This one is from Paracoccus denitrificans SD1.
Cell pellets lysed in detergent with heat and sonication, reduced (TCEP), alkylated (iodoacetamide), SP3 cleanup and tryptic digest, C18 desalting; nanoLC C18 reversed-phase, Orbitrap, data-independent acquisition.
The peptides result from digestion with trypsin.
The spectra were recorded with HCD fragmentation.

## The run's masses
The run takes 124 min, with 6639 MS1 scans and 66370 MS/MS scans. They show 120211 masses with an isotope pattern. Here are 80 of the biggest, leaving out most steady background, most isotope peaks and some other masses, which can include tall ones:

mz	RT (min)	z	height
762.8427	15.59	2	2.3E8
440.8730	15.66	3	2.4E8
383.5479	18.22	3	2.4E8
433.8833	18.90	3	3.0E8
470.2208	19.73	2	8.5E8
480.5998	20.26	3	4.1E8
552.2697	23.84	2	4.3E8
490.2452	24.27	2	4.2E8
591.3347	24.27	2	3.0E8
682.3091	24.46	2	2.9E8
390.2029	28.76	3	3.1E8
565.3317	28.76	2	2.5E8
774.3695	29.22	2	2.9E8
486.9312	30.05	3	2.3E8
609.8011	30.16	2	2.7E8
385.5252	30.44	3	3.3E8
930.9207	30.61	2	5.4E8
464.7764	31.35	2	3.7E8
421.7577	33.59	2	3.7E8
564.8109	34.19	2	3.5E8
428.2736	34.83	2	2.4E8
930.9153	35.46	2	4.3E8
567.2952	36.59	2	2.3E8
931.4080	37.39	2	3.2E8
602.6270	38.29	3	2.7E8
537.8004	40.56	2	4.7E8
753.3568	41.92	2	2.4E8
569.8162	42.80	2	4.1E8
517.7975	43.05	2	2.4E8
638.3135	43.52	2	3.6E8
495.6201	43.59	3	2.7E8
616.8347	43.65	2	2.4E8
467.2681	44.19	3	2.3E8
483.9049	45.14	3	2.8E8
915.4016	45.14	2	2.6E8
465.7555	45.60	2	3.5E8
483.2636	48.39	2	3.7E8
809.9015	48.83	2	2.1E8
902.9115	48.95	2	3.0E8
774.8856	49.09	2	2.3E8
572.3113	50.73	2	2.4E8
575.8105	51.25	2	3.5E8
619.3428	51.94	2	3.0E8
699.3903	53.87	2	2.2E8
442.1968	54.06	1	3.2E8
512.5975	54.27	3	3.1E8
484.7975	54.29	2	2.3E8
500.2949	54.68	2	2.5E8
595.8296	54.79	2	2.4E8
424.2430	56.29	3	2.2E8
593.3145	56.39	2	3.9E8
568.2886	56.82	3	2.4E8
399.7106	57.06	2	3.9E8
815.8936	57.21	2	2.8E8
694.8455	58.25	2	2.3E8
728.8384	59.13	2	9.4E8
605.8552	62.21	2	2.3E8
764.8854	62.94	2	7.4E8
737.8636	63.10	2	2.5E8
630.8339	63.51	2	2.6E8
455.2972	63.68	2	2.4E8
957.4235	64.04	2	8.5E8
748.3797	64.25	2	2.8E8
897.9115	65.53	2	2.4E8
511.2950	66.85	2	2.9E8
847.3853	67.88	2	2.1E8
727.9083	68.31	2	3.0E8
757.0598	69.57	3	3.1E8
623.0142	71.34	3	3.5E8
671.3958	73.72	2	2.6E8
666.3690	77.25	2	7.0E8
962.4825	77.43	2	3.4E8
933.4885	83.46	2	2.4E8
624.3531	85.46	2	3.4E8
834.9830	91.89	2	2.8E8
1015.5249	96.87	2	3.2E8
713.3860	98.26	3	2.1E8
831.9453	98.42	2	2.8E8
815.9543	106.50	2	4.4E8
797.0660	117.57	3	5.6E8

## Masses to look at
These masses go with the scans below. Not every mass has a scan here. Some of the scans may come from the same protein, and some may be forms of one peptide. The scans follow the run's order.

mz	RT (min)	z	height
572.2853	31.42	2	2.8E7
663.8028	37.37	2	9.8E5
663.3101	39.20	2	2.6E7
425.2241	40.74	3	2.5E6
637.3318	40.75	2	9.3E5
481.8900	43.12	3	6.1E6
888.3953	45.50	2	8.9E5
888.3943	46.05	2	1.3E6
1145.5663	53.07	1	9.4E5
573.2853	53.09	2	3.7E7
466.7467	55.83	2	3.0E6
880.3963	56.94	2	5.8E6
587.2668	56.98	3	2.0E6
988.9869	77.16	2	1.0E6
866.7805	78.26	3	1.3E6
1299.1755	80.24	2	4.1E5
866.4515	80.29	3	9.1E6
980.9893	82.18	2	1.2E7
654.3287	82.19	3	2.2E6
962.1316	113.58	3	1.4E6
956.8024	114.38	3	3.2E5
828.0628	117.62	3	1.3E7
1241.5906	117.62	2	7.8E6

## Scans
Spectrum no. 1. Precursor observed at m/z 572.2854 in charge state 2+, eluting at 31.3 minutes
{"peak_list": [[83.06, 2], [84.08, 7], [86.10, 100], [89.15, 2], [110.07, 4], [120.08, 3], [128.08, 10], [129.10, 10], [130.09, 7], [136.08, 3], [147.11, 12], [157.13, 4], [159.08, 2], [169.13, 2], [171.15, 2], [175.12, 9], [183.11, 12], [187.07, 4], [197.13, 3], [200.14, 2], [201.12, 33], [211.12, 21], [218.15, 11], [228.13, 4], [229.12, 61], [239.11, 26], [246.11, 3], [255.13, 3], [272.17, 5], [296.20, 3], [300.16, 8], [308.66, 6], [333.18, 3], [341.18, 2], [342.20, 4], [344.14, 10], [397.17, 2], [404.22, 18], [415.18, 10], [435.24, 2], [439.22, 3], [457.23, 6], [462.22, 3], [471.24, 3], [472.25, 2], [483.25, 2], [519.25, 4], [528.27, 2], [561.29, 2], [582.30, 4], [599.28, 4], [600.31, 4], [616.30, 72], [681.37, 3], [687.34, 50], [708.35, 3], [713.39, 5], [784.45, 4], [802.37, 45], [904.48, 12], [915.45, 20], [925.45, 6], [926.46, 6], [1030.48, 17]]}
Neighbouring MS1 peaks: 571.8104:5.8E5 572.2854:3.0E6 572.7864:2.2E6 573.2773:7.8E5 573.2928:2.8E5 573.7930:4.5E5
Peaks accounted for: {"175.12": "y1 +R", "404.22": "y3 +TQ", "519.25": "y4 +D", "616.30": "y5 +P", "308.66": "y5²⁺", "687.34": "y6 +A", "802.37": "y7 +D", "915.45": "y8 +L", "1030.48": "y9 +D", "229.12": "b2 +LD", "342.20": "b3 +L", "457.23": "b4 +D", "528.27": "b5 +A", "599.28": "y5-NH3", "439.22": "b4-H2O", "201.12": "a2", "159.08": "internal DA-CO", "187.07": "internal DA", "300.16": "internal LDA", "344.14": "internal DLD", "415.18": "internal DLDA", "86.10": "Imm-L/I"}
Likeliest peptide: LDLDAPDTQR (prob. 0.99)
Source protein: DNA-directed RNA polymerase subunit beta (rpoB, A1B015)

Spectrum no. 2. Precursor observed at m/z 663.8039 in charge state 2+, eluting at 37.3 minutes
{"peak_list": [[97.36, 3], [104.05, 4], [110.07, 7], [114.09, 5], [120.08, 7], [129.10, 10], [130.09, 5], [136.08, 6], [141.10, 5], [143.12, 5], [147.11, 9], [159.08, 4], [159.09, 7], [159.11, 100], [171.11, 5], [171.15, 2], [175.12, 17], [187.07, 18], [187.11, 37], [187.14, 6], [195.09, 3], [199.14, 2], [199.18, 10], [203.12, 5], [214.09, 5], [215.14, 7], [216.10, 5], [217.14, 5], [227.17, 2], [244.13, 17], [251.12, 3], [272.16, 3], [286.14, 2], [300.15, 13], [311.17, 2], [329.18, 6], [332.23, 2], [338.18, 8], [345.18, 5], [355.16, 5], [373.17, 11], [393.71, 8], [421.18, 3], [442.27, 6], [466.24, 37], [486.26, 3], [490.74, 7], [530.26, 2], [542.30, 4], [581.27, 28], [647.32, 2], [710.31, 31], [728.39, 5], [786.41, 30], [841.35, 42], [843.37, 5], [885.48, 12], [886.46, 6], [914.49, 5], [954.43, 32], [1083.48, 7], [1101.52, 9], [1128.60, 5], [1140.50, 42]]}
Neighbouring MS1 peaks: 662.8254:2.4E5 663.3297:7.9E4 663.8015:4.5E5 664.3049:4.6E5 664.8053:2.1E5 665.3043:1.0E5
Peaks accounted for: {"175.12": "y1 +R", "338.18": "y2 +Y", "466.24": "y3 +Q", "581.27": "y4 +N(deam)", "710.31": "y5 +E", "841.35": "y6 +M", "421.18": "y6²⁺", "954.43": "y7 +L", "1083.48": "y8 +E", "1140.50": "y9 +G", "187.11": "b2 +SV", "244.13": "b3 +G", "373.17": "b4 +E", "486.26": "b5 +L", "355.16": "b4-H2O", "159.11": "a2", "345.18": "a4", "159.08": "internal GE-CO", "187.07": "internal GE", "286.14": "internal VGE", "300.15": "internal GEL", "104.05": "Imm-M", "136.08": "Imm-Y"}
Likeliest peptide: SVGELMEN(deam)QYR (prob. 0.99)
Source protein: DNA-directed RNA polymerase subunit beta (rpoB, A1B015)

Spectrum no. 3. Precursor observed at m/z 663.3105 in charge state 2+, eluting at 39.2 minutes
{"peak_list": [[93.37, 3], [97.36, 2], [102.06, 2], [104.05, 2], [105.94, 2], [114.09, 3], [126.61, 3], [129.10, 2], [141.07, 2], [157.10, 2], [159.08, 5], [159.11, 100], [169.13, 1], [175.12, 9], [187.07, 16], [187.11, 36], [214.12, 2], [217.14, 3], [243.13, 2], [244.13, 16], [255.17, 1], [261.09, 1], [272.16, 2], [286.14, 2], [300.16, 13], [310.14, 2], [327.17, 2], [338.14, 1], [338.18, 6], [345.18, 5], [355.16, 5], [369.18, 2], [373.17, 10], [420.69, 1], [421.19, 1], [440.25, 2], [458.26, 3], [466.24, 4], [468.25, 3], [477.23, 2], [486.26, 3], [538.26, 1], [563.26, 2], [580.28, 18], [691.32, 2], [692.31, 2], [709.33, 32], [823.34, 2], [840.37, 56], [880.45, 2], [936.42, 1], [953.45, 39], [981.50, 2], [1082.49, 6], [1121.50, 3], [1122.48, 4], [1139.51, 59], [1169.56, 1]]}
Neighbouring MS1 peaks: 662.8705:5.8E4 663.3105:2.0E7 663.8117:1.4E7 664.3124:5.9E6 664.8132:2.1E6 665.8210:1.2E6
Against scan 2, the neutral mass is about 0.99 Da lighter. Shared peaks include scan 2's b2, b3, b4, b5, y1, y2 and y3. Shifted by that mass, divided by the ion's charge: scan 2's y4 to 580.28, y5 to 709.33, y6 to 840.37, y6²⁺ to 420.69, y7 to 953.45.
Peaks accounted for: {"175.12": "y1 +R", "338.18": "y2 +Y", "466.24": "y3 +Q", "580.28": "y4 +N", "709.33": "y5 +E", "840.37": "y6 +M", "420.69": "y6²⁺", "953.45": "y7 +L", "477.23": "y7²⁺", "1082.49": "y8 +E", "1139.51": "y9 +G", "187.11": "b2 +SV", "244.13": "b3 +G", "373.17": "b4 +E", "486.26": "b5 +L", "563.26": "y4-NH3", "691.32": "y5-H2O", "823.34": "y6-NH3", "936.42": "y7-NH3", "1121.50": "y9-H2O", "1122.48": "y9-NH3", "468.25": "b5-H2O", "159.11": "a2", "345.18": "a4", "458.26": "a5", "159.08": "internal GE-CO", "187.07": "internal GE", "243.13": "internal EL", "261.09": "internal ME", "286.14": "internal VGE", "300.16": "internal GEL", "102.06": "Imm-E", "104.05": "Imm-M", "421.19": "y6²⁺ iso1"}
Likeliest peptide: SVGELMENQYR (prob. 0.99)
Source protein: DNA-directed RNA polymerase subunit beta (rpoB, A1B015)
Probably co-isolated: GVGMTTQIYAER (2+), giving b2 157.10, b3 214.12, y4 538.26, y7 880.45, y8 981.50, y10 1169.56

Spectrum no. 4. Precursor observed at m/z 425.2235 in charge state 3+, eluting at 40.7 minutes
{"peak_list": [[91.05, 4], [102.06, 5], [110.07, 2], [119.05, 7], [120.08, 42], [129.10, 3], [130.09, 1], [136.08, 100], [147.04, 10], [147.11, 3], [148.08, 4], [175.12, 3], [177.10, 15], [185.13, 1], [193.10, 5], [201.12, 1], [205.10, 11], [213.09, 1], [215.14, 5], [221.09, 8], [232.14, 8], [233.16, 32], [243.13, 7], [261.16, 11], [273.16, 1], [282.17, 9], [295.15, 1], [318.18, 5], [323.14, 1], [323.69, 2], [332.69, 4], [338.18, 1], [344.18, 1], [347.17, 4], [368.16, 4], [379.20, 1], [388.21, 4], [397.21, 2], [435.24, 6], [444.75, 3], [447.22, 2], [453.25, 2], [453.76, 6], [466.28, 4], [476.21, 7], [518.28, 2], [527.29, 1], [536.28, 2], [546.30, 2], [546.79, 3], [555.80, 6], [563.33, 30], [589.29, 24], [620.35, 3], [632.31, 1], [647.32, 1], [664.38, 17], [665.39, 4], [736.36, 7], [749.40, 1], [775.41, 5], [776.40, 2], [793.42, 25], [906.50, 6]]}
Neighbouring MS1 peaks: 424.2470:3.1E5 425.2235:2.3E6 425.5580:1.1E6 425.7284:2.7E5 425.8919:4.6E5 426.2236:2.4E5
Peaks accounted for: {"147.11": "y1 +K", "466.28": "y3 +YR", "563.33": "y4 +P", "282.17": "y4²⁺", "664.38": "y5 +T", "332.69": "y5²⁺", "793.42": "y6 +E", "397.21": "y6²⁺", "906.50": "y7 +I", "453.76": "y7²⁺", "527.29": "y8²⁺ +F", "555.80": "y9²⁺ +G", "221.09": "b2 +YG", "368.16": "b3 +F", "129.10": "y1-H2O", "130.09": "y1-NH3", "546.30": "y4-NH3", "323.69": "y5-H2O²⁺", "775.41": "y6-H2O", "388.21": "y6-H2O²⁺", "444.75": "y7-H2O²⁺", "546.79": "y9-H2O²⁺", "193.10": "a2", "177.10": "internal GF-CO", "205.10": "internal GF", "215.14": "internal IE-CO", "243.13": "internal IE", "318.18": "internal GFI", "344.18": "internal IET", "447.22": "internal GFIE", "102.06": "Imm-E", "120.08": "Imm-F", "136.08": "Imm-Y"}
Likeliest peptide: YGFIETPYRK (prob. 0.99)
Source protein: DNA-directed RNA polymerase subunit beta (rpoB, A1B015)
Probably co-isolated: LFLEDGR (2+), giving y1 175.12, y2 232.14, b2 261.16, y3 347.17, y4 476.21, y5 589.29, y6 736.36

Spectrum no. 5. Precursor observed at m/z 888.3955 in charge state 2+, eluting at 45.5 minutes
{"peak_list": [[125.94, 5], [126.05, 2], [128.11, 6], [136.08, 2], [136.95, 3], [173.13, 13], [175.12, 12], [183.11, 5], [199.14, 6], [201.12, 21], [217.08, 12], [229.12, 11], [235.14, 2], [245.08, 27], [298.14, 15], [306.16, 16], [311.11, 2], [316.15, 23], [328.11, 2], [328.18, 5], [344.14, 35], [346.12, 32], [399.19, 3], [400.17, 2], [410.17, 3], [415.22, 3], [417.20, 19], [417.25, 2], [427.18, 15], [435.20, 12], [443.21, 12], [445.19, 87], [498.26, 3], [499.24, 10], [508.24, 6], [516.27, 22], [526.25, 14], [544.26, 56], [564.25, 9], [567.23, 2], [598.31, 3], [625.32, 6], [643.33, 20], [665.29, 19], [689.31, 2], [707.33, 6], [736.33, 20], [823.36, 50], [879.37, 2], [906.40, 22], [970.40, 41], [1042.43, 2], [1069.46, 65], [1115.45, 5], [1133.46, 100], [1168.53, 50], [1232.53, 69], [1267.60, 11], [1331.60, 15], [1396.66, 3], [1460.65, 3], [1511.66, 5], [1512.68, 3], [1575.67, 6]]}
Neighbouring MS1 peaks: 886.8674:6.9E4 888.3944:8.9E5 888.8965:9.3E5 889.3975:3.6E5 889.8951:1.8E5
Peaks accounted for: {"175.12": "y1 +R", "306.16": "y2 +M", "435.20": "y3 +E", "564.25": "y4 +E", "665.29": "y5 +T", "736.33": "y6 +A", "823.36": "y7 +S", "970.40": "y8 +M(ox)", "1133.46": "y9 +Y", "567.23": "y9²⁺", "1232.53": "y10 +V", "1331.60": "y11 +V", "1460.65": "y12 +E", "1575.67": "y13 +D", "201.12": "b2 +VT", "316.15": "b3 +D", "445.19": "b4 +E", "544.26": "b5 +V", "643.33": "b6 +V", "906.40": "y8-CH4SO", "1069.46": "y9-CH4SO", "1115.45": "y9-H2O", "1168.53": "y10-CH4SO", "1267.60": "y11-CH4SO", "1511.66": "y13-CH4SO", "183.11": "b2-H2O", "298.14": "b3-H2O", "427.18": "b4-H2O", "526.25": "b5-H2O", "625.32": "b6-H2O", "173.13": "a2", "417.20": "a4", "516.27": "a5", "199.14": "internal VV", "217.08": "internal TD", "229.12": "internal EV", "245.08": "internal DE", "311.11": "internal YM(ox)", "328.11": "internal TDE-H2O", "328.18": "internal EVV", "344.14": "internal DEV", "346.12": "internal TDE", "410.17": "internal VYM(ox)", "443.21": "internal DEVV", "136.08": "Imm-Y"}
Likeliest peptide: VTDEVVYM(ox)SATEEMR (prob. 0.99)
Source protein: DNA-directed RNA polymerase subunit beta (rpoB, A1B015)

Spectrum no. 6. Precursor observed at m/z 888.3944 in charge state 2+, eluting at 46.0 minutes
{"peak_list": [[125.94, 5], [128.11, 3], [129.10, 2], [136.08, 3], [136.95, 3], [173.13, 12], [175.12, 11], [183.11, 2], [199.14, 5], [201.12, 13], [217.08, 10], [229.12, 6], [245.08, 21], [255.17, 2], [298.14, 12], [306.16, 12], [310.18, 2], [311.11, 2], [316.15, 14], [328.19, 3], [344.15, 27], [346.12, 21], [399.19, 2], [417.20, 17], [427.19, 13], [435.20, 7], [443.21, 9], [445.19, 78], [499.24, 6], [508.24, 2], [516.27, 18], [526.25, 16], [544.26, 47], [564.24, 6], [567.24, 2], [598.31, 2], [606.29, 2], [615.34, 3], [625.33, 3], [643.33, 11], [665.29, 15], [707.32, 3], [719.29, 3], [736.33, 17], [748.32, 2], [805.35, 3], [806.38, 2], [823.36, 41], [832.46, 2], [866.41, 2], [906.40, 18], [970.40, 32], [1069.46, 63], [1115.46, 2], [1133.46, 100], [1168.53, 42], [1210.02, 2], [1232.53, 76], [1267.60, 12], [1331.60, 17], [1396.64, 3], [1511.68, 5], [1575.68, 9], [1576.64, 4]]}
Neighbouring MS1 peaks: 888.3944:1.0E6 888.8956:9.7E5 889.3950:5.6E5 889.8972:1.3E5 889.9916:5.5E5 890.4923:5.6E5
Same precursor as scan 5. The peaks in common include that scan's y6, y7, y8, y9, y9²⁺, y10, y11 and y13.
Peaks accounted for: {"175.12": "y1 +R", "306.16": "y2 +M", "435.20": "y3 +E", "564.24": "y4 +E", "665.29": "y5 +T", "736.33": "y6 +A", "823.36": "y7 +S", "970.40": "y8 +M(ox)", "1133.46": "y9 +Y", "567.24": "y9²⁺", "1232.53": "y10 +V", "1331.60": "y11 +V", "1575.68": "y13 +DE", "201.12": "b2 +VT", "316.15": "b3 +D", "445.19": "b4 +E", "544.26": "b5 +V", "643.33": "b6 +V", "417.20": "y3-H2O", "719.29": "y6-NH3", "805.35": "y7-H2O", "906.40": "y8-CH4SO", "1069.46": "y9-CH4SO", "1115.46": "y9-H2O", "1168.53": "y10-CH4SO", "1267.60": "y11-CH4SO", "1396.64": "y12-CH4SO", "1511.68": "y13-CH4SO", "183.11": "b2-H2O", "298.14": "b3-H2O", "427.19": "b4-H2O", "526.25": "b5-H2O", "625.33": "b6-H2O", "173.13": "a2", "516.27": "a5", "615.34": "a6", "199.14": "internal VV", "217.08": "internal TD", "229.12": "internal EV", "245.08": "internal DE", "310.18": "internal EVV-H2O", "311.11": "internal YM(ox)", "328.19": "internal EVV", "344.15": "internal DEV", "346.12": "internal TDE", "443.21": "internal DEVV", "136.08": "Imm-Y"}
Likeliest peptide: VTDEVVYM(ox)SATEEMR (prob. 0.99)
Source protein: DNA-directed RNA polymerase subunit beta (rpoB, A1B015)

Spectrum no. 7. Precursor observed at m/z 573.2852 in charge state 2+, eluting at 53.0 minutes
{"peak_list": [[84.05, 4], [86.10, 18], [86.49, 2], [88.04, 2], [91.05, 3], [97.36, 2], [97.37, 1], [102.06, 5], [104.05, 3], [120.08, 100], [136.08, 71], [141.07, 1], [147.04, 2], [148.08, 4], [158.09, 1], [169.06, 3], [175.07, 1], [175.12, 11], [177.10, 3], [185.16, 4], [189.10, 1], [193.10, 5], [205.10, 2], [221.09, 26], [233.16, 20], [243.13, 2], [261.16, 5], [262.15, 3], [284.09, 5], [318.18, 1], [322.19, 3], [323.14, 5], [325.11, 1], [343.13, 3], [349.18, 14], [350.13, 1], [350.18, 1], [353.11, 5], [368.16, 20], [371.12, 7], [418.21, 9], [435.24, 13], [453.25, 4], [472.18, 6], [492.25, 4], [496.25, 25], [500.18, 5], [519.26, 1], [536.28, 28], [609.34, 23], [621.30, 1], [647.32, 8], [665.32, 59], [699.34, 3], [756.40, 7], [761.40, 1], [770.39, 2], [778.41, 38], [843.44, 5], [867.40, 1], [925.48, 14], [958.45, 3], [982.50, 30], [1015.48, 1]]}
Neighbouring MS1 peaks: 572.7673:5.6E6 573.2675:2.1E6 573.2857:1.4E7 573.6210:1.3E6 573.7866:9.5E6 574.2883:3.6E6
Relative to scan 4, this peptide measures about 128.09 Da lighter. Recurring here: that scan's b2 and b3. Moved by the same mass: that scan's y4 to 435.24 (y3 here), y5 to 536.28 (y4 here), y6 to 665.32 (y5 here), y7 to 778.41 (y6 here).
Peaks accounted for: {"175.12": "y1 +R", "435.24": "y3 +PY", "536.28": "y4 +T", "665.32": "y5 +E", "778.41": "y6 +I", "925.48": "y7 +F", "982.50": "y8 +G", "221.09": "b2 +YG", "368.16": "b3 +F", "158.09": "y1-NH3", "418.21": "y3-NH3", "519.26": "y4-NH3", "647.32": "y5-H2O", "193.10": "a2", "177.10": "internal GF-CO", "205.10": "internal GF", "233.16": "internal FI-CO", "243.13": "internal IE", "261.16": "internal FI", "318.18": "internal GFI", "84.05": "Imm-E-H2O", "86.10": "Imm-L/I", "102.06": "Imm-E", "120.08": "Imm-F", "136.08": "Imm-Y"}
Likeliest peptide: YGFIETPYR (prob. 0.99)
Source protein: DNA-directed RNA polymerase subunit beta (rpoB, A1B015)

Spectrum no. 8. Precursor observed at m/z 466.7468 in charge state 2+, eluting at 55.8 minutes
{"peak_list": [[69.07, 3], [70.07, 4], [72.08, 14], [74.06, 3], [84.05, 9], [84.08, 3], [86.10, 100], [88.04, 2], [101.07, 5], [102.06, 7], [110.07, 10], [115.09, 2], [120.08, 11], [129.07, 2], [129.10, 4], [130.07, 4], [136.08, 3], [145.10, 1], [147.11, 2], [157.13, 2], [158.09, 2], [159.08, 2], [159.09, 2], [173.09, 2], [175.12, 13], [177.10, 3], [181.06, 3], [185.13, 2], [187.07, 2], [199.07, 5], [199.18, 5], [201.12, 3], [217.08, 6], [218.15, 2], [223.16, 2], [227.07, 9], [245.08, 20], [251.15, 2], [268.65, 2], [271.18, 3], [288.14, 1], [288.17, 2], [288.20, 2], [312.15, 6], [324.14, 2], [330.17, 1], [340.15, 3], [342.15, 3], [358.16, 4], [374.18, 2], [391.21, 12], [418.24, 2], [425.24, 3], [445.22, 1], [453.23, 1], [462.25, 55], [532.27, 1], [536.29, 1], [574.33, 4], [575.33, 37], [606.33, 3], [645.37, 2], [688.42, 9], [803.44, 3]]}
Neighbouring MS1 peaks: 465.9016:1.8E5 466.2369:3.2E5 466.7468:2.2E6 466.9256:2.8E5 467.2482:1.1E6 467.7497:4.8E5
Peaks accounted for: {"175.12": "y1 +R", "288.20": "y2 +I", "391.21": "y3 +C", "462.25": "y4 +A", "575.33": "y5 +I", "288.17": "y5²⁺", "688.42": "y6 +I", "803.44": "y7 +D", "245.08": "b2 +ED", "358.16": "b3 +I", "158.09": "y1-NH3", "271.18": "y2-NH3", "374.18": "y3-NH3", "445.22": "y4-NH3", "227.07": "b2-H2O", "340.15": "b3-H2O", "453.23": "b4-H2O", "102.06": "a1", "217.08": "a2", "330.17": "a3", "157.13": "internal IA-CO", "185.13": "internal IA", "288.14": "internal IAC", "84.05": "Imm-E-H2O", "86.10": "Imm-L/I", "88.04": "Imm-D"}
Likeliest peptide: EDIIACIR (prob. 0.90)
Source protein: DNA-directed RNA polymerase subunit beta (rpoB, A1B015)
Probably co-isolated: HALGGLGFAGVSGVR (3+), giving y4 418.24, y6 574.33, b7 606.33, y7 645.37

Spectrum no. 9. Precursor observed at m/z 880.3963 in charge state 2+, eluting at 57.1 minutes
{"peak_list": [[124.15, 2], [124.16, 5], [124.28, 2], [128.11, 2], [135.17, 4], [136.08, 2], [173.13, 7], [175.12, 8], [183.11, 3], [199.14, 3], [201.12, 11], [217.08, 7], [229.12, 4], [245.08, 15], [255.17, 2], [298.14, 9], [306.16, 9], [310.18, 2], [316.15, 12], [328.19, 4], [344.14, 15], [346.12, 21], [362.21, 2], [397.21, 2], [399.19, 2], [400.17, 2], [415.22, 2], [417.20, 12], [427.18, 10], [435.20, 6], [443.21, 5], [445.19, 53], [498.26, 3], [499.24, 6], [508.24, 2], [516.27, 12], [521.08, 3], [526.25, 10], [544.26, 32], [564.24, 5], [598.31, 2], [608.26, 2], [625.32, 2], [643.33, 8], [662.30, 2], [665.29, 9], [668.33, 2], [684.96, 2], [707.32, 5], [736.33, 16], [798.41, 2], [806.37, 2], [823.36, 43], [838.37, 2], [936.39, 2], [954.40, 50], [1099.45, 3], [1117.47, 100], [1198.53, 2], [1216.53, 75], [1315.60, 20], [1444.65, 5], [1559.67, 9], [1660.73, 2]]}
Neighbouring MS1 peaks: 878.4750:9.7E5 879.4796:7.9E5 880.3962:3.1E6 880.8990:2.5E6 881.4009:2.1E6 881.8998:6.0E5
Compared with scan 6, this peptide measures about 16.00 Da lighter. Recurring here: that scan's b6, y1, y2, y3, y4, y5, y6 and y7. Shifted by that mass: that scan's y8 to 954.40, y9 to 1117.47, y10 to 1216.53, y11 to 1315.60, y13 to 1559.67.
Peaks accounted for: {"175.12": "y1 +R", "306.16": "y2 +M", "435.20": "y3 +E", "564.24": "y4 +E", "665.29": "y5 +T", "736.33": "y6 +A", "823.36": "y7 +S", "954.40": "y8 +M", "1117.47": "y9 +Y", "1216.53": "y10 +V", "1315.60": "y11 +V", "1444.65": "y12 +E", "1559.67": "y13 +D", "1660.73": "y14 +T", "201.12": "b2 +VT", "316.15": "b3 +D", "445.19": "b4 +E", "544.26": "b5 +V", "643.33": "b6 +V", "936.39": "y8-H2O", "1099.45": "y9-H2O", "1198.53": "y10-H2O", "183.11": "b2-H2O", "298.14": "b3-H2O", "427.18": "b4-H2O", "526.25": "b5-H2O", "625.32": "b6-H2O", "173.13": "a2", "417.20": "a4", "516.27": "a5", "199.14": "internal VV", "217.08": "internal TD", "229.12": "internal EV", "245.08": "internal DE", "310.18": "internal EVV-H2O", "328.19": "internal EVV", "344.14": "internal DEV", "346.12": "internal TDE", "362.21": "internal VVY", "443.21": "internal DEVV", "136.08": "Imm-Y"}
Likeliest peptide: VTDEVVYMSATEEMR (prob. 0.99)
Source protein: DNA-directed RNA polymerase subunit beta (rpoB, A1B015)

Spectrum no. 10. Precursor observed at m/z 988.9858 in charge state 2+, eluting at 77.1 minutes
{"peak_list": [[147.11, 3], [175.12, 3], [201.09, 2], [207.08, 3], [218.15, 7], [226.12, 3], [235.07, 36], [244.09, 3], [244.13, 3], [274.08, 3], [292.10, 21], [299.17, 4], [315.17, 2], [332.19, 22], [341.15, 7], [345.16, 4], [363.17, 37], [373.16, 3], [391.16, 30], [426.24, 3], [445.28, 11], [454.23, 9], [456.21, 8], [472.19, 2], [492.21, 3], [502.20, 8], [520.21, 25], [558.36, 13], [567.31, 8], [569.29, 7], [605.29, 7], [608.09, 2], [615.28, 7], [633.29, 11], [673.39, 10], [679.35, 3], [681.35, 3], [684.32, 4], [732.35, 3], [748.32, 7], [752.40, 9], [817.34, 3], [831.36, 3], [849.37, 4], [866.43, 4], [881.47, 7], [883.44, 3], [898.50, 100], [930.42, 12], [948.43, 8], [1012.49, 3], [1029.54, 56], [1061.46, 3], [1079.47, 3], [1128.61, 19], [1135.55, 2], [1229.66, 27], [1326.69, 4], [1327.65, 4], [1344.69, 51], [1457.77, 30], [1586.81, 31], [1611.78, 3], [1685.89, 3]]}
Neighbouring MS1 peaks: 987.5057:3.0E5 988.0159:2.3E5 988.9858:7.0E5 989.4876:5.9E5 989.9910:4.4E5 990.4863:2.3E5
Peaks accounted for: {"147.11": "y1 +K", "218.15": "y2 +A", "332.19": "y3 +N", "445.28": "y4 +I", "558.36": "y5 +L", "673.39": "y6 +D", "898.50": "y8 +PQ", "1029.54": "y9 +M", "1128.61": "y10 +V", "1229.66": "y11 +T", "1344.69": "y12 +D", "1457.77": "y13 +I", "1586.81": "y14 +E", "235.07": "b2 +M(ox)S", "292.10": "b3 +G", "391.16": "b4 +V", "520.21": "b5 +E", "633.29": "b6 +I", "748.32": "b7 +D", "849.37": "b8 +T", "948.43": "b9 +V", "1079.47": "b10 +M", "315.17": "y3-NH3", "881.47": "y8-NH3", "1327.65": "y12-NH3", "274.08": "b3-H2O", "456.21": "b5-CH4SO", "502.20": "b5-H2O", "569.29": "b6-CH4SO", "615.28": "b6-H2O", "684.32": "b7-CH4SO", "930.42": "b9-H2O", "1061.46": "b10-H2O", "207.08": "a2", "363.17": "a4", "492.21": "a5", "605.29": "a6", "226.12": "internal PQ", "244.09": "internal QD", "244.13": "internal SGV", "299.17": "internal INA", "341.15": "internal PQD", "454.23": "internal PQDL", "472.19": "internal MPQD", "567.31": "internal PQDLI"}
Likeliest peptide: M(ox)SGVEIDTVMPQDLINAK (prob. 0.99)
Source protein: DNA-directed RNA polymerase subunit beta (rpoB, A1B015)

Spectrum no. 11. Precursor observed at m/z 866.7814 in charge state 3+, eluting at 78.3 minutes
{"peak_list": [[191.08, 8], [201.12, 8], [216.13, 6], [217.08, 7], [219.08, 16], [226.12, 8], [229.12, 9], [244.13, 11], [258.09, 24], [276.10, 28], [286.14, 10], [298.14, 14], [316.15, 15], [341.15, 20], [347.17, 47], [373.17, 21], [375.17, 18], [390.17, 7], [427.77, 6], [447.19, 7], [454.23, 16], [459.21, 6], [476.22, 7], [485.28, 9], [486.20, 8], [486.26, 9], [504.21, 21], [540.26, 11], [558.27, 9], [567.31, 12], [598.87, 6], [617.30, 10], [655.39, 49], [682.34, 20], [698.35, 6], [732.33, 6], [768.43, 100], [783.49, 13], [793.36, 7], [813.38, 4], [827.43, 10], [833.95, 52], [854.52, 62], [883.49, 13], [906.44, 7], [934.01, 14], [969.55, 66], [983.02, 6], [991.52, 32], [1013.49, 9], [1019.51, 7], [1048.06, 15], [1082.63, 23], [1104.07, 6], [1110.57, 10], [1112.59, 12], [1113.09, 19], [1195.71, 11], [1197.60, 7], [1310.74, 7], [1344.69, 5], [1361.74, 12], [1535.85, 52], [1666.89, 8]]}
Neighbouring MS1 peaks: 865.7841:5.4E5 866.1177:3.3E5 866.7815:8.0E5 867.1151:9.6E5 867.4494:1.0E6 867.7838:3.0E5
Peaks accounted for: {"655.39": "y7", "783.49": "y8 +K", "854.52": "y9 +A", "427.77": "y9²⁺", "969.55": "y10 +N(deam)", "485.28": "y10²⁺", "1082.63": "y11 +I", "1195.71": "y12 +L", "1310.74": "y13 +D", "1535.85": "y15 +PQ", "768.43": "y15²⁺", "1666.89": "y16 +M", "833.95": "y16²⁺", "883.49": "y17²⁺ +V", "934.01": "y18²⁺ +T", "991.52": "y19²⁺ +D", "1048.06": "y20²⁺ +I", "1112.59": "y21²⁺ +E", "219.08": "b2 +MS", "276.10": "b3 +G", "375.17": "b4 +V", "504.21": "b5 +E", "617.30": "b6 +I", "732.33": "b7 +D", "983.02": "y19-NH3²⁺", "1104.07": "y21-NH3²⁺", "258.09": "b3-H2O", "486.20": "b5-H2O", "191.08": "a2", "347.17": "a4", "476.22": "a5", "201.12": "internal TV", "217.08": "internal DT", "226.12": "internal PQ", "229.12": "internal VE", "244.13": "internal SGV", "286.14": "internal GVE", "298.14": "internal DTV-H2O", "316.15": "internal DTV", "341.15": "internal PQD", "373.17": "internal SGVE", "447.19": "internal DTVM", "454.23": "internal PQDL", "459.21": "internal EIDT", "567.31": "internal PQDLI", "682.34": "internal PQDLIN(deam)", "1113.09": "y21²⁺ iso1"}
Likeliest peptide: MSGVEIDTVMPQDLIN(deam)AKPAAAAVR (prob. 0.99)
Source protein: DNA-directed RNA polymerase subunit beta (rpoB, A1B015)

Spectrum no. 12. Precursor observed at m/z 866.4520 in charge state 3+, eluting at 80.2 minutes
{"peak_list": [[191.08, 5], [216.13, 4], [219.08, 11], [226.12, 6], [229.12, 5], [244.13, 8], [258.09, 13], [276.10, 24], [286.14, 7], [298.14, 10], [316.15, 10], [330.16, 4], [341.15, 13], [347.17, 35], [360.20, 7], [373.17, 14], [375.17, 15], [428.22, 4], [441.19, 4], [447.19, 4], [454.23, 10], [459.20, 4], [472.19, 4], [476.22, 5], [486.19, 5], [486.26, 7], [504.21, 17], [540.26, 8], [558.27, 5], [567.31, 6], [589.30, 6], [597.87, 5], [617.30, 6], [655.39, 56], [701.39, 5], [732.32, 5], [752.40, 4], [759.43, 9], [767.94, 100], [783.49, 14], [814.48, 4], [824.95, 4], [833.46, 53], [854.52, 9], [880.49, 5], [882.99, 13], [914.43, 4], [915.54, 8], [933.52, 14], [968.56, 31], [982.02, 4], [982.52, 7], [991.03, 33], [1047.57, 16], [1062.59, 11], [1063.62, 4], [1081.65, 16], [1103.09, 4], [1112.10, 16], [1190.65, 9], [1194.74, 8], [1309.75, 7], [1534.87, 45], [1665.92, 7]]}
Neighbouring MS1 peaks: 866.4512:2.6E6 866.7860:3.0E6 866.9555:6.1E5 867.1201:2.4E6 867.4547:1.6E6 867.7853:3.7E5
Relative to scan 11, this peptide measures about 0.99 Da lighter. The peaks in common include that scan's b3, b4, b5, b6, b7, y7, y8 and y9. Moved by the same mass: that scan's y10 to 968.56, y11 to 1081.65, y12 to 1194.74, y13 to 1309.75, y15 to 1534.87.
Peaks accounted for: {"655.39": "y7", "783.49": "y8 +K", "854.52": "y9 +A", "968.56": "y10 +N", "1081.65": "y11 +I", "1194.74": "y12 +L", "597.87": "y12²⁺", "1309.75": "y13 +D", "1534.87": "y15 +PQ", "767.94": "y15²⁺", "1665.92": "y16 +M", "833.46": "y16²⁺", "882.99": "y17²⁺ +V", "933.52": "y18²⁺ +T", "991.03": "y19²⁺ +D", "1047.57": "y20²⁺ +I", "1112.10": "y21²⁺ +E", "219.08": "b2 +MS", "276.10": "b3 +G", "375.17": "b4 +V", "504.21": "b5 +E", "617.30": "b6 +I", "732.32": "b7 +D", "759.43": "y15-NH3²⁺", "824.95": "y16-NH3²⁺", "982.02": "y19-H2O²⁺", "982.52": "y19-NH3²⁺", "1103.09": "y21-H2O²⁺", "258.09": "b3-H2O", "914.43": "b9-H2O", "191.08": "a2", "347.17": "a4", "476.22": "a5", "589.30": "a6", "226.12": "internal PQ", "229.12": "internal VE", "244.13": "internal SGV", "286.14": "internal GVE", "298.14": "internal DTV-H2O", "316.15": "internal DTV", "330.16": "internal IDT", "341.15": "internal PQD", "373.17": "internal SGVE", "447.19": "internal DTVM", "454.23": "internal PQDL", "472.19": "internal MPQD", "567.31": "internal PQDLI"}
Likeliest peptide: MSGVEIDTVMPQDLINAKPAAAAVR (prob. 0.99)
Source protein: DNA-directed RNA polymerase subunit beta (rpoB, A1B015)
Probably co-isolated: AVENQQFTLDLLGGAR (2+), giving y4 360.20, y7 701.39, y8 814.48, y10 1062.59, y11 1190.65

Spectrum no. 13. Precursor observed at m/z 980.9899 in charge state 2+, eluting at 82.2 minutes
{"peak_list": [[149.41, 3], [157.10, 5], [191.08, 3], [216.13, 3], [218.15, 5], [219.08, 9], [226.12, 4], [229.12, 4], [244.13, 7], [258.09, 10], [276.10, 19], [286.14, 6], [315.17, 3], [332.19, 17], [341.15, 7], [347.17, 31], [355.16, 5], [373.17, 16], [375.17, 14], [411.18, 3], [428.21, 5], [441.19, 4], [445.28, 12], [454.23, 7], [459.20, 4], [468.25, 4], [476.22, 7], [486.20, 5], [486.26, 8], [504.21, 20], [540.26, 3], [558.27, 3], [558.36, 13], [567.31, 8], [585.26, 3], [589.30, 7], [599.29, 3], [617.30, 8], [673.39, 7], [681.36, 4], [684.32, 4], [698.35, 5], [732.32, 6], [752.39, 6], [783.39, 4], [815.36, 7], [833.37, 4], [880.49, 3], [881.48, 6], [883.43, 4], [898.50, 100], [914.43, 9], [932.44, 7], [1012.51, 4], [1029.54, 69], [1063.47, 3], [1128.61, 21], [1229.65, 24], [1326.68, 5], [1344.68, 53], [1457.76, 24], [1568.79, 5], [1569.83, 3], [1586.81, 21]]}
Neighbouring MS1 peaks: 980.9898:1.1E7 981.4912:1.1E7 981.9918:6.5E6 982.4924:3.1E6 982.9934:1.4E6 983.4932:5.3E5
Compared with scan 10, this peptide measures about 15.99 Da lighter. Shared peaks include scan 10's y6, y8, y9, y10, y11, y12, y13 and y14. Moved by the same mass: that scan's b2 to 219.08, b3 to 276.10, b4 to 375.17, b5 to 504.21, b6 to 617.30.
Peaks accounted for: {"218.15": "y2 +AK", "332.19": "y3 +N", "445.28": "y4 +I", "558.36": "y5 +L", "673.39": "y6 +D", "898.50": "y8 +PQ", "1029.54": "y9 +M", "1128.61": "y10 +V", "1229.65": "y11 +T", "1344.68": "y12 +D", "1457.76": "y13 +I", "1586.81": "y14 +E", "219.08": "b2 +MS", "276.10": "b3 +G", "375.17": "b4 +V", "504.21": "b5 +E", "617.30": "b6 +I", "732.32": "b7 +D", "833.37": "b8 +T", "932.44": "b9 +V", "1063.47": "b10 +M", "315.17": "y3-NH3", "880.49": "y8-H2O", "881.48": "y8-NH3", "1012.51": "y9-NH3", "1326.68": "y12-H2O", "1568.79": "y14-H2O", "258.09": "b3-H2O", "486.20": "b5-H2O", "599.29": "b6-H2O", "815.36": "b8-H2O", "914.43": "b9-H2O", "191.08": "a2", "347.17": "a4", "476.22": "a5", "589.30": "a6", "157.10": "internal GV", "226.12": "internal PQ", "229.12": "internal VE", "244.13": "internal SGV", "286.14": "internal GVE", "341.15": "internal PQD", "373.17": "internal SGVE", "454.23": "internal PQDL", "567.31": "internal PQDLI", "681.36": "internal PQDLIN"}
Likeliest peptide: MSGVEIDTVMPQDLINAK (prob. 0.99)
Source protein: DNA-directed RNA polymerase subunit beta (rpoB, A1B015)

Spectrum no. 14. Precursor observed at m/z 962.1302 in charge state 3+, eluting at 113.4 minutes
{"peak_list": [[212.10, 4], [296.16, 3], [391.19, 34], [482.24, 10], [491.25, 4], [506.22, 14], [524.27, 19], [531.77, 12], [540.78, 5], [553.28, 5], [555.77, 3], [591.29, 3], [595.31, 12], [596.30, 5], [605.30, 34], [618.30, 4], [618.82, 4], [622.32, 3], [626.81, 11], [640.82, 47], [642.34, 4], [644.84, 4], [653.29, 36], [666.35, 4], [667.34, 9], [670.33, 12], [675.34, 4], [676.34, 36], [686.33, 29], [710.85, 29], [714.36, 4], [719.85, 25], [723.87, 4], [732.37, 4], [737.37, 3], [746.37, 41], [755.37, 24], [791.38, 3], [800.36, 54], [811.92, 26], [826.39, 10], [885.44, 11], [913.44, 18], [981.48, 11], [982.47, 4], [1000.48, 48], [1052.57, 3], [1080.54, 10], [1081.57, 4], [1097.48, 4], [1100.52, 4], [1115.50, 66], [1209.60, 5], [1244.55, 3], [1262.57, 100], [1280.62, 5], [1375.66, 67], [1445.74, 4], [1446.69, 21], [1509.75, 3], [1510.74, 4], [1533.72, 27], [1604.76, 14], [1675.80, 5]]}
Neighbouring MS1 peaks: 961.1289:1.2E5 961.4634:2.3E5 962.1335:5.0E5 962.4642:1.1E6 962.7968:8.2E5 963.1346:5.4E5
Peaks accounted for: {"391.19": "y3 +SER", "506.22": "y4 +D", "653.29": "y5 +F", "800.36": "y6 +F", "913.44": "y7 +L", "1000.48": "y8 +S", "1115.50": "y9 +D", "1262.57": "y10 +F", "1375.66": "y11 +L", "1446.69": "y12 +A", "1533.72": "y13 +S", "1604.76": "y14 +A", "1675.80": "y15 +A", "686.33": "b6", "981.48": "b9 +PPT", "491.25": "b9²⁺", "1080.54": "b10 +V", "540.78": "b10²⁺", "1209.60": "b11 +E", "605.30": "b11²⁺", "1280.62": "b12 +A", "640.82": "b12²⁺", "676.34": "b13²⁺ +A", "719.85": "b14²⁺ +S", "1509.75": "b15 +A", "755.37": "b15²⁺", "811.92": "b16²⁺ +L", "885.44": "b17²⁺ +F", "982.47": "y8-H2O", "1097.48": "y9-H2O", "1244.55": "y10-H2O", "482.24": "b9-H2O²⁺", "531.77": "b10-H2O²⁺", "596.30": "b11-H2O²⁺", "667.34": "b13-H2O²⁺", "710.85": "b14-H2O²⁺", "1445.74": "b15-CH4SO", "746.37": "b15-H2O²⁺", "296.16": "internal PPT", "524.27": "internal PPTVE", "595.31": "internal PPTVEA"}
Likeliest peptide: VM(ox)RPGEPPTVEAASALFDSLFFDSER (prob. 0.98)
Source protein: DNA-directed RNA polymerase subunit beta (rpoB, A1B015)

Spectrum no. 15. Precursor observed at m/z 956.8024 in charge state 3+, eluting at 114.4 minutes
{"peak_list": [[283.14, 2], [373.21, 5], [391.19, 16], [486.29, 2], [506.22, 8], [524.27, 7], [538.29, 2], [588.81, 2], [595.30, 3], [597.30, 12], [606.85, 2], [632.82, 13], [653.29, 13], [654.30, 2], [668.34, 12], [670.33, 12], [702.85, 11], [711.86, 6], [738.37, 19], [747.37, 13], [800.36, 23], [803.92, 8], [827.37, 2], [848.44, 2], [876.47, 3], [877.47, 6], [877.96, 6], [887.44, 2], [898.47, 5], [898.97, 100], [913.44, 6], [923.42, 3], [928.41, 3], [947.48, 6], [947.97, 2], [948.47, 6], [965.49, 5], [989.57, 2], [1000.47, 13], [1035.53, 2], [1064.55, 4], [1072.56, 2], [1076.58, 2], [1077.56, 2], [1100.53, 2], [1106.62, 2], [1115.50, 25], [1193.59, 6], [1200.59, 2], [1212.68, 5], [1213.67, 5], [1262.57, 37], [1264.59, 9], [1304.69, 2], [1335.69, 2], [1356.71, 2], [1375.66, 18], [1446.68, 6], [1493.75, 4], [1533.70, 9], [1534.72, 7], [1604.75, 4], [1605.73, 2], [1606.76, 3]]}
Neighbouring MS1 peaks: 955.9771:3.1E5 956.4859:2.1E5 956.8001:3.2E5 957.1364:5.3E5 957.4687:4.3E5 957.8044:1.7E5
Against scan 14, the neutral mass is about 15.98 Da lighter. The peaks in common include that scan's y7, y8, y9, y10, y11, y12, y13 and y14. Shifted by that mass, divided by the ion's charge: scan 14's b6 to 670.33, b9 to 965.49, b10 to 1064.55, b11 to 1193.59, b11²⁺ to 597.30.
Peaks accounted for: {"391.19": "y3 +SER", "506.22": "y4 +D", "653.29": "y5 +F", "800.36": "y6 +F", "913.44": "y7 +L", "1000.47": "y8 +S", "1115.50": "y9 +D", "1262.57": "y10 +F", "1375.66": "y11 +L", "1446.68": "y12 +A", "1533.70": "y13 +S", "1604.75": "y14 +A", "670.33": "b6", "965.49": "b9 +PPT", "1064.55": "b10 +V", "1193.59": "b11 +E", "597.30": "b11²⁺", "632.82": "b12²⁺ +A", "1335.69": "b13 +A", "668.34": "b13²⁺", "711.86": "b14²⁺ +S", "1493.75": "b15 +A", "747.37": "b15²⁺", "803.92": "b16²⁺ +L", "524.27": "b5-NH3", "947.48": "b9-H2O", "948.47": "b9-NH3", "702.85": "b14-H2O²⁺", "738.37": "b15-H2O²⁺", "595.30": "internal PPTVEA"}
Likeliest peptide: VMRPGEPPTVEAASALFDSLFFDSER (prob. 0.99)
Source protein: DNA-directed RNA polymerase subunit beta (rpoB, A1B015)

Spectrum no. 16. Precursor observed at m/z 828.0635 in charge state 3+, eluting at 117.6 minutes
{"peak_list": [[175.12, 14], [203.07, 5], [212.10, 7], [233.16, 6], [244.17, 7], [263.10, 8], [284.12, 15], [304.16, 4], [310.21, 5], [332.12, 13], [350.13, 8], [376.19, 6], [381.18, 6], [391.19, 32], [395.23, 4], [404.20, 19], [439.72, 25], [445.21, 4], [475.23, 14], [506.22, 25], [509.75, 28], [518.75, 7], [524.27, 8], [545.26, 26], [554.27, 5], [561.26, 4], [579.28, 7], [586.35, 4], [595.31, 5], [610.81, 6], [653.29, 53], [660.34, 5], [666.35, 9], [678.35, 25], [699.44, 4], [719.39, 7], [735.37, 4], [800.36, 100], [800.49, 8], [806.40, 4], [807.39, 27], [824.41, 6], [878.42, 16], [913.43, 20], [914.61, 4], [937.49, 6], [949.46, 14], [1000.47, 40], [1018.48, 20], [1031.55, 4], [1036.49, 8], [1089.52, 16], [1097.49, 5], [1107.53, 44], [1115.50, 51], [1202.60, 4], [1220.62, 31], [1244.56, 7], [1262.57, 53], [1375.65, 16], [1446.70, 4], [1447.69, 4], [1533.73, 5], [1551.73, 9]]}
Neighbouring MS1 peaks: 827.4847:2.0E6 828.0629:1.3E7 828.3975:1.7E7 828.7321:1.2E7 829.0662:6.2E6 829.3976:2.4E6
Compared with scan 15, this peptide measures about 386.22 Da lighter. Shared peaks include that scan's y5, y6, y8, y9, y10, y11, y12 and y13. Shifted by that mass: scan 15's b6 to 284.12 (b3 here), b9 to 579.28 (b6 here), b10 to 678.35 (b7 here), b11 to 807.39 (b8 here), b13 to 949.46 (b10 here).
Peaks accounted for: {"175.12": "y1 +R", "304.16": "y2 +E", "391.19": "y3 +S", "506.22": "y4 +D", "653.29": "y5 +F", "800.36": "y6 +F", "1000.47": "y8 +SL", "1115.50": "y9 +D", "1262.57": "y10 +F", "1375.65": "y11 +L", "1446.70": "y12 +A", "1533.73": "y13 +S", "284.12": "b3 +PGE", "381.18": "b4 +P", "579.28": "b6 +PT", "678.35": "b7 +V", "807.39": "b8 +E", "878.42": "b9 +A", "949.46": "b10 +A", "1036.49": "b11 +S", "1107.53": "b12 +A", "1220.62": "b13 +L", "1097.49": "y9-H2O", "1244.56": "y10-H2O", "561.26": "b6-H2O", "660.34": "b7-H2O", "1018.48": "b11-H2O", "1089.52": "b12-H2O", "1202.60": "b13-H2O", "1551.73": "b16-H2O", "203.07": "internal DS", "263.10": "internal FD", "332.12": "internal FDS-H2O", "350.13": "internal FDS", "376.19": "internal LFD", "524.27": "internal PPTVE", "595.31": "internal PPTVEA", "1447.69": "y12 iso1"}
Likeliest peptide: PGEPPTVEAASALFDSLFFDSER (prob. 0.99)
Source protein: DNA-directed RNA polymerase subunit beta (rpoB, A1B015)

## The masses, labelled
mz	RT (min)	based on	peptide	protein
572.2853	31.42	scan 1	LDLDAPDTQR	rpoB
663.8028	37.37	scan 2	SVGELMEN(deam)QYR	rpoB
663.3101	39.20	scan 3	SVGELMENQYR	rpoB
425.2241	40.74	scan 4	YGFIETPYRK	rpoB
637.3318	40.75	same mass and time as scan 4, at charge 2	YGFIETPYRK	rpoB
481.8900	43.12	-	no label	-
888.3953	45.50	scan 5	VTDEVVYM(ox)SATEEMR	rpoB
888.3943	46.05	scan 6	VTDEVVYM(ox)SATEEMR	rpoB
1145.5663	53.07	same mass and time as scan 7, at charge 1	YGFIETPYR	rpoB
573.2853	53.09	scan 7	YGFIETPYR	rpoB
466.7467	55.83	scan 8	EDIIACIR	rpoB
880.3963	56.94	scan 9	VTDEVVYMSATEEMR	rpoB
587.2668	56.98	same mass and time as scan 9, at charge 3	VTDEVVYMSATEEMR	rpoB
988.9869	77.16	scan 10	M(ox)SGVEIDTVMPQDLINAK	rpoB
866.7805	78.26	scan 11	MSGVEIDTVMPQDLIN(deam)AKPAAAAVR	rpoB
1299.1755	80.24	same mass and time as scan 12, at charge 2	MSGVEIDTVMPQDLINAKPAAAAVR	rpoB
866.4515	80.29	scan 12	MSGVEIDTVMPQDLINAKPAAAAVR	rpoB
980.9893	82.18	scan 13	MSGVEIDTVMPQDLINAK	rpoB
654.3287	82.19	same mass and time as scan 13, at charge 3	MSGVEIDTVMPQDLINAK	rpoB
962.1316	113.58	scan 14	VM(ox)RPGEPPTVEAASALFDSLFFDSER	rpoB
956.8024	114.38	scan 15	VMRPGEPPTVEAASALFDSLFFDSER	rpoB
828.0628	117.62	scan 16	PGEPPTVEAASALFDSLFFDSER	rpoB
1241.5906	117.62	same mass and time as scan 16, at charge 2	PGEPPTVEAASALFDSLFFDSER	rpoB

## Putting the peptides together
- Scans 1, 2, 3, 4, 5, 6, 7, 8, 9, 10, 11, 12, 13, 14, 15 and 16: 10 peptides of DNA-directed RNA polymerase subunit beta (rpoB, A1B015). These scans cover residues 393-418, 433-442, 447-454, 479-489, 503-527, 608-617 and 623-637 of its 1382 residues.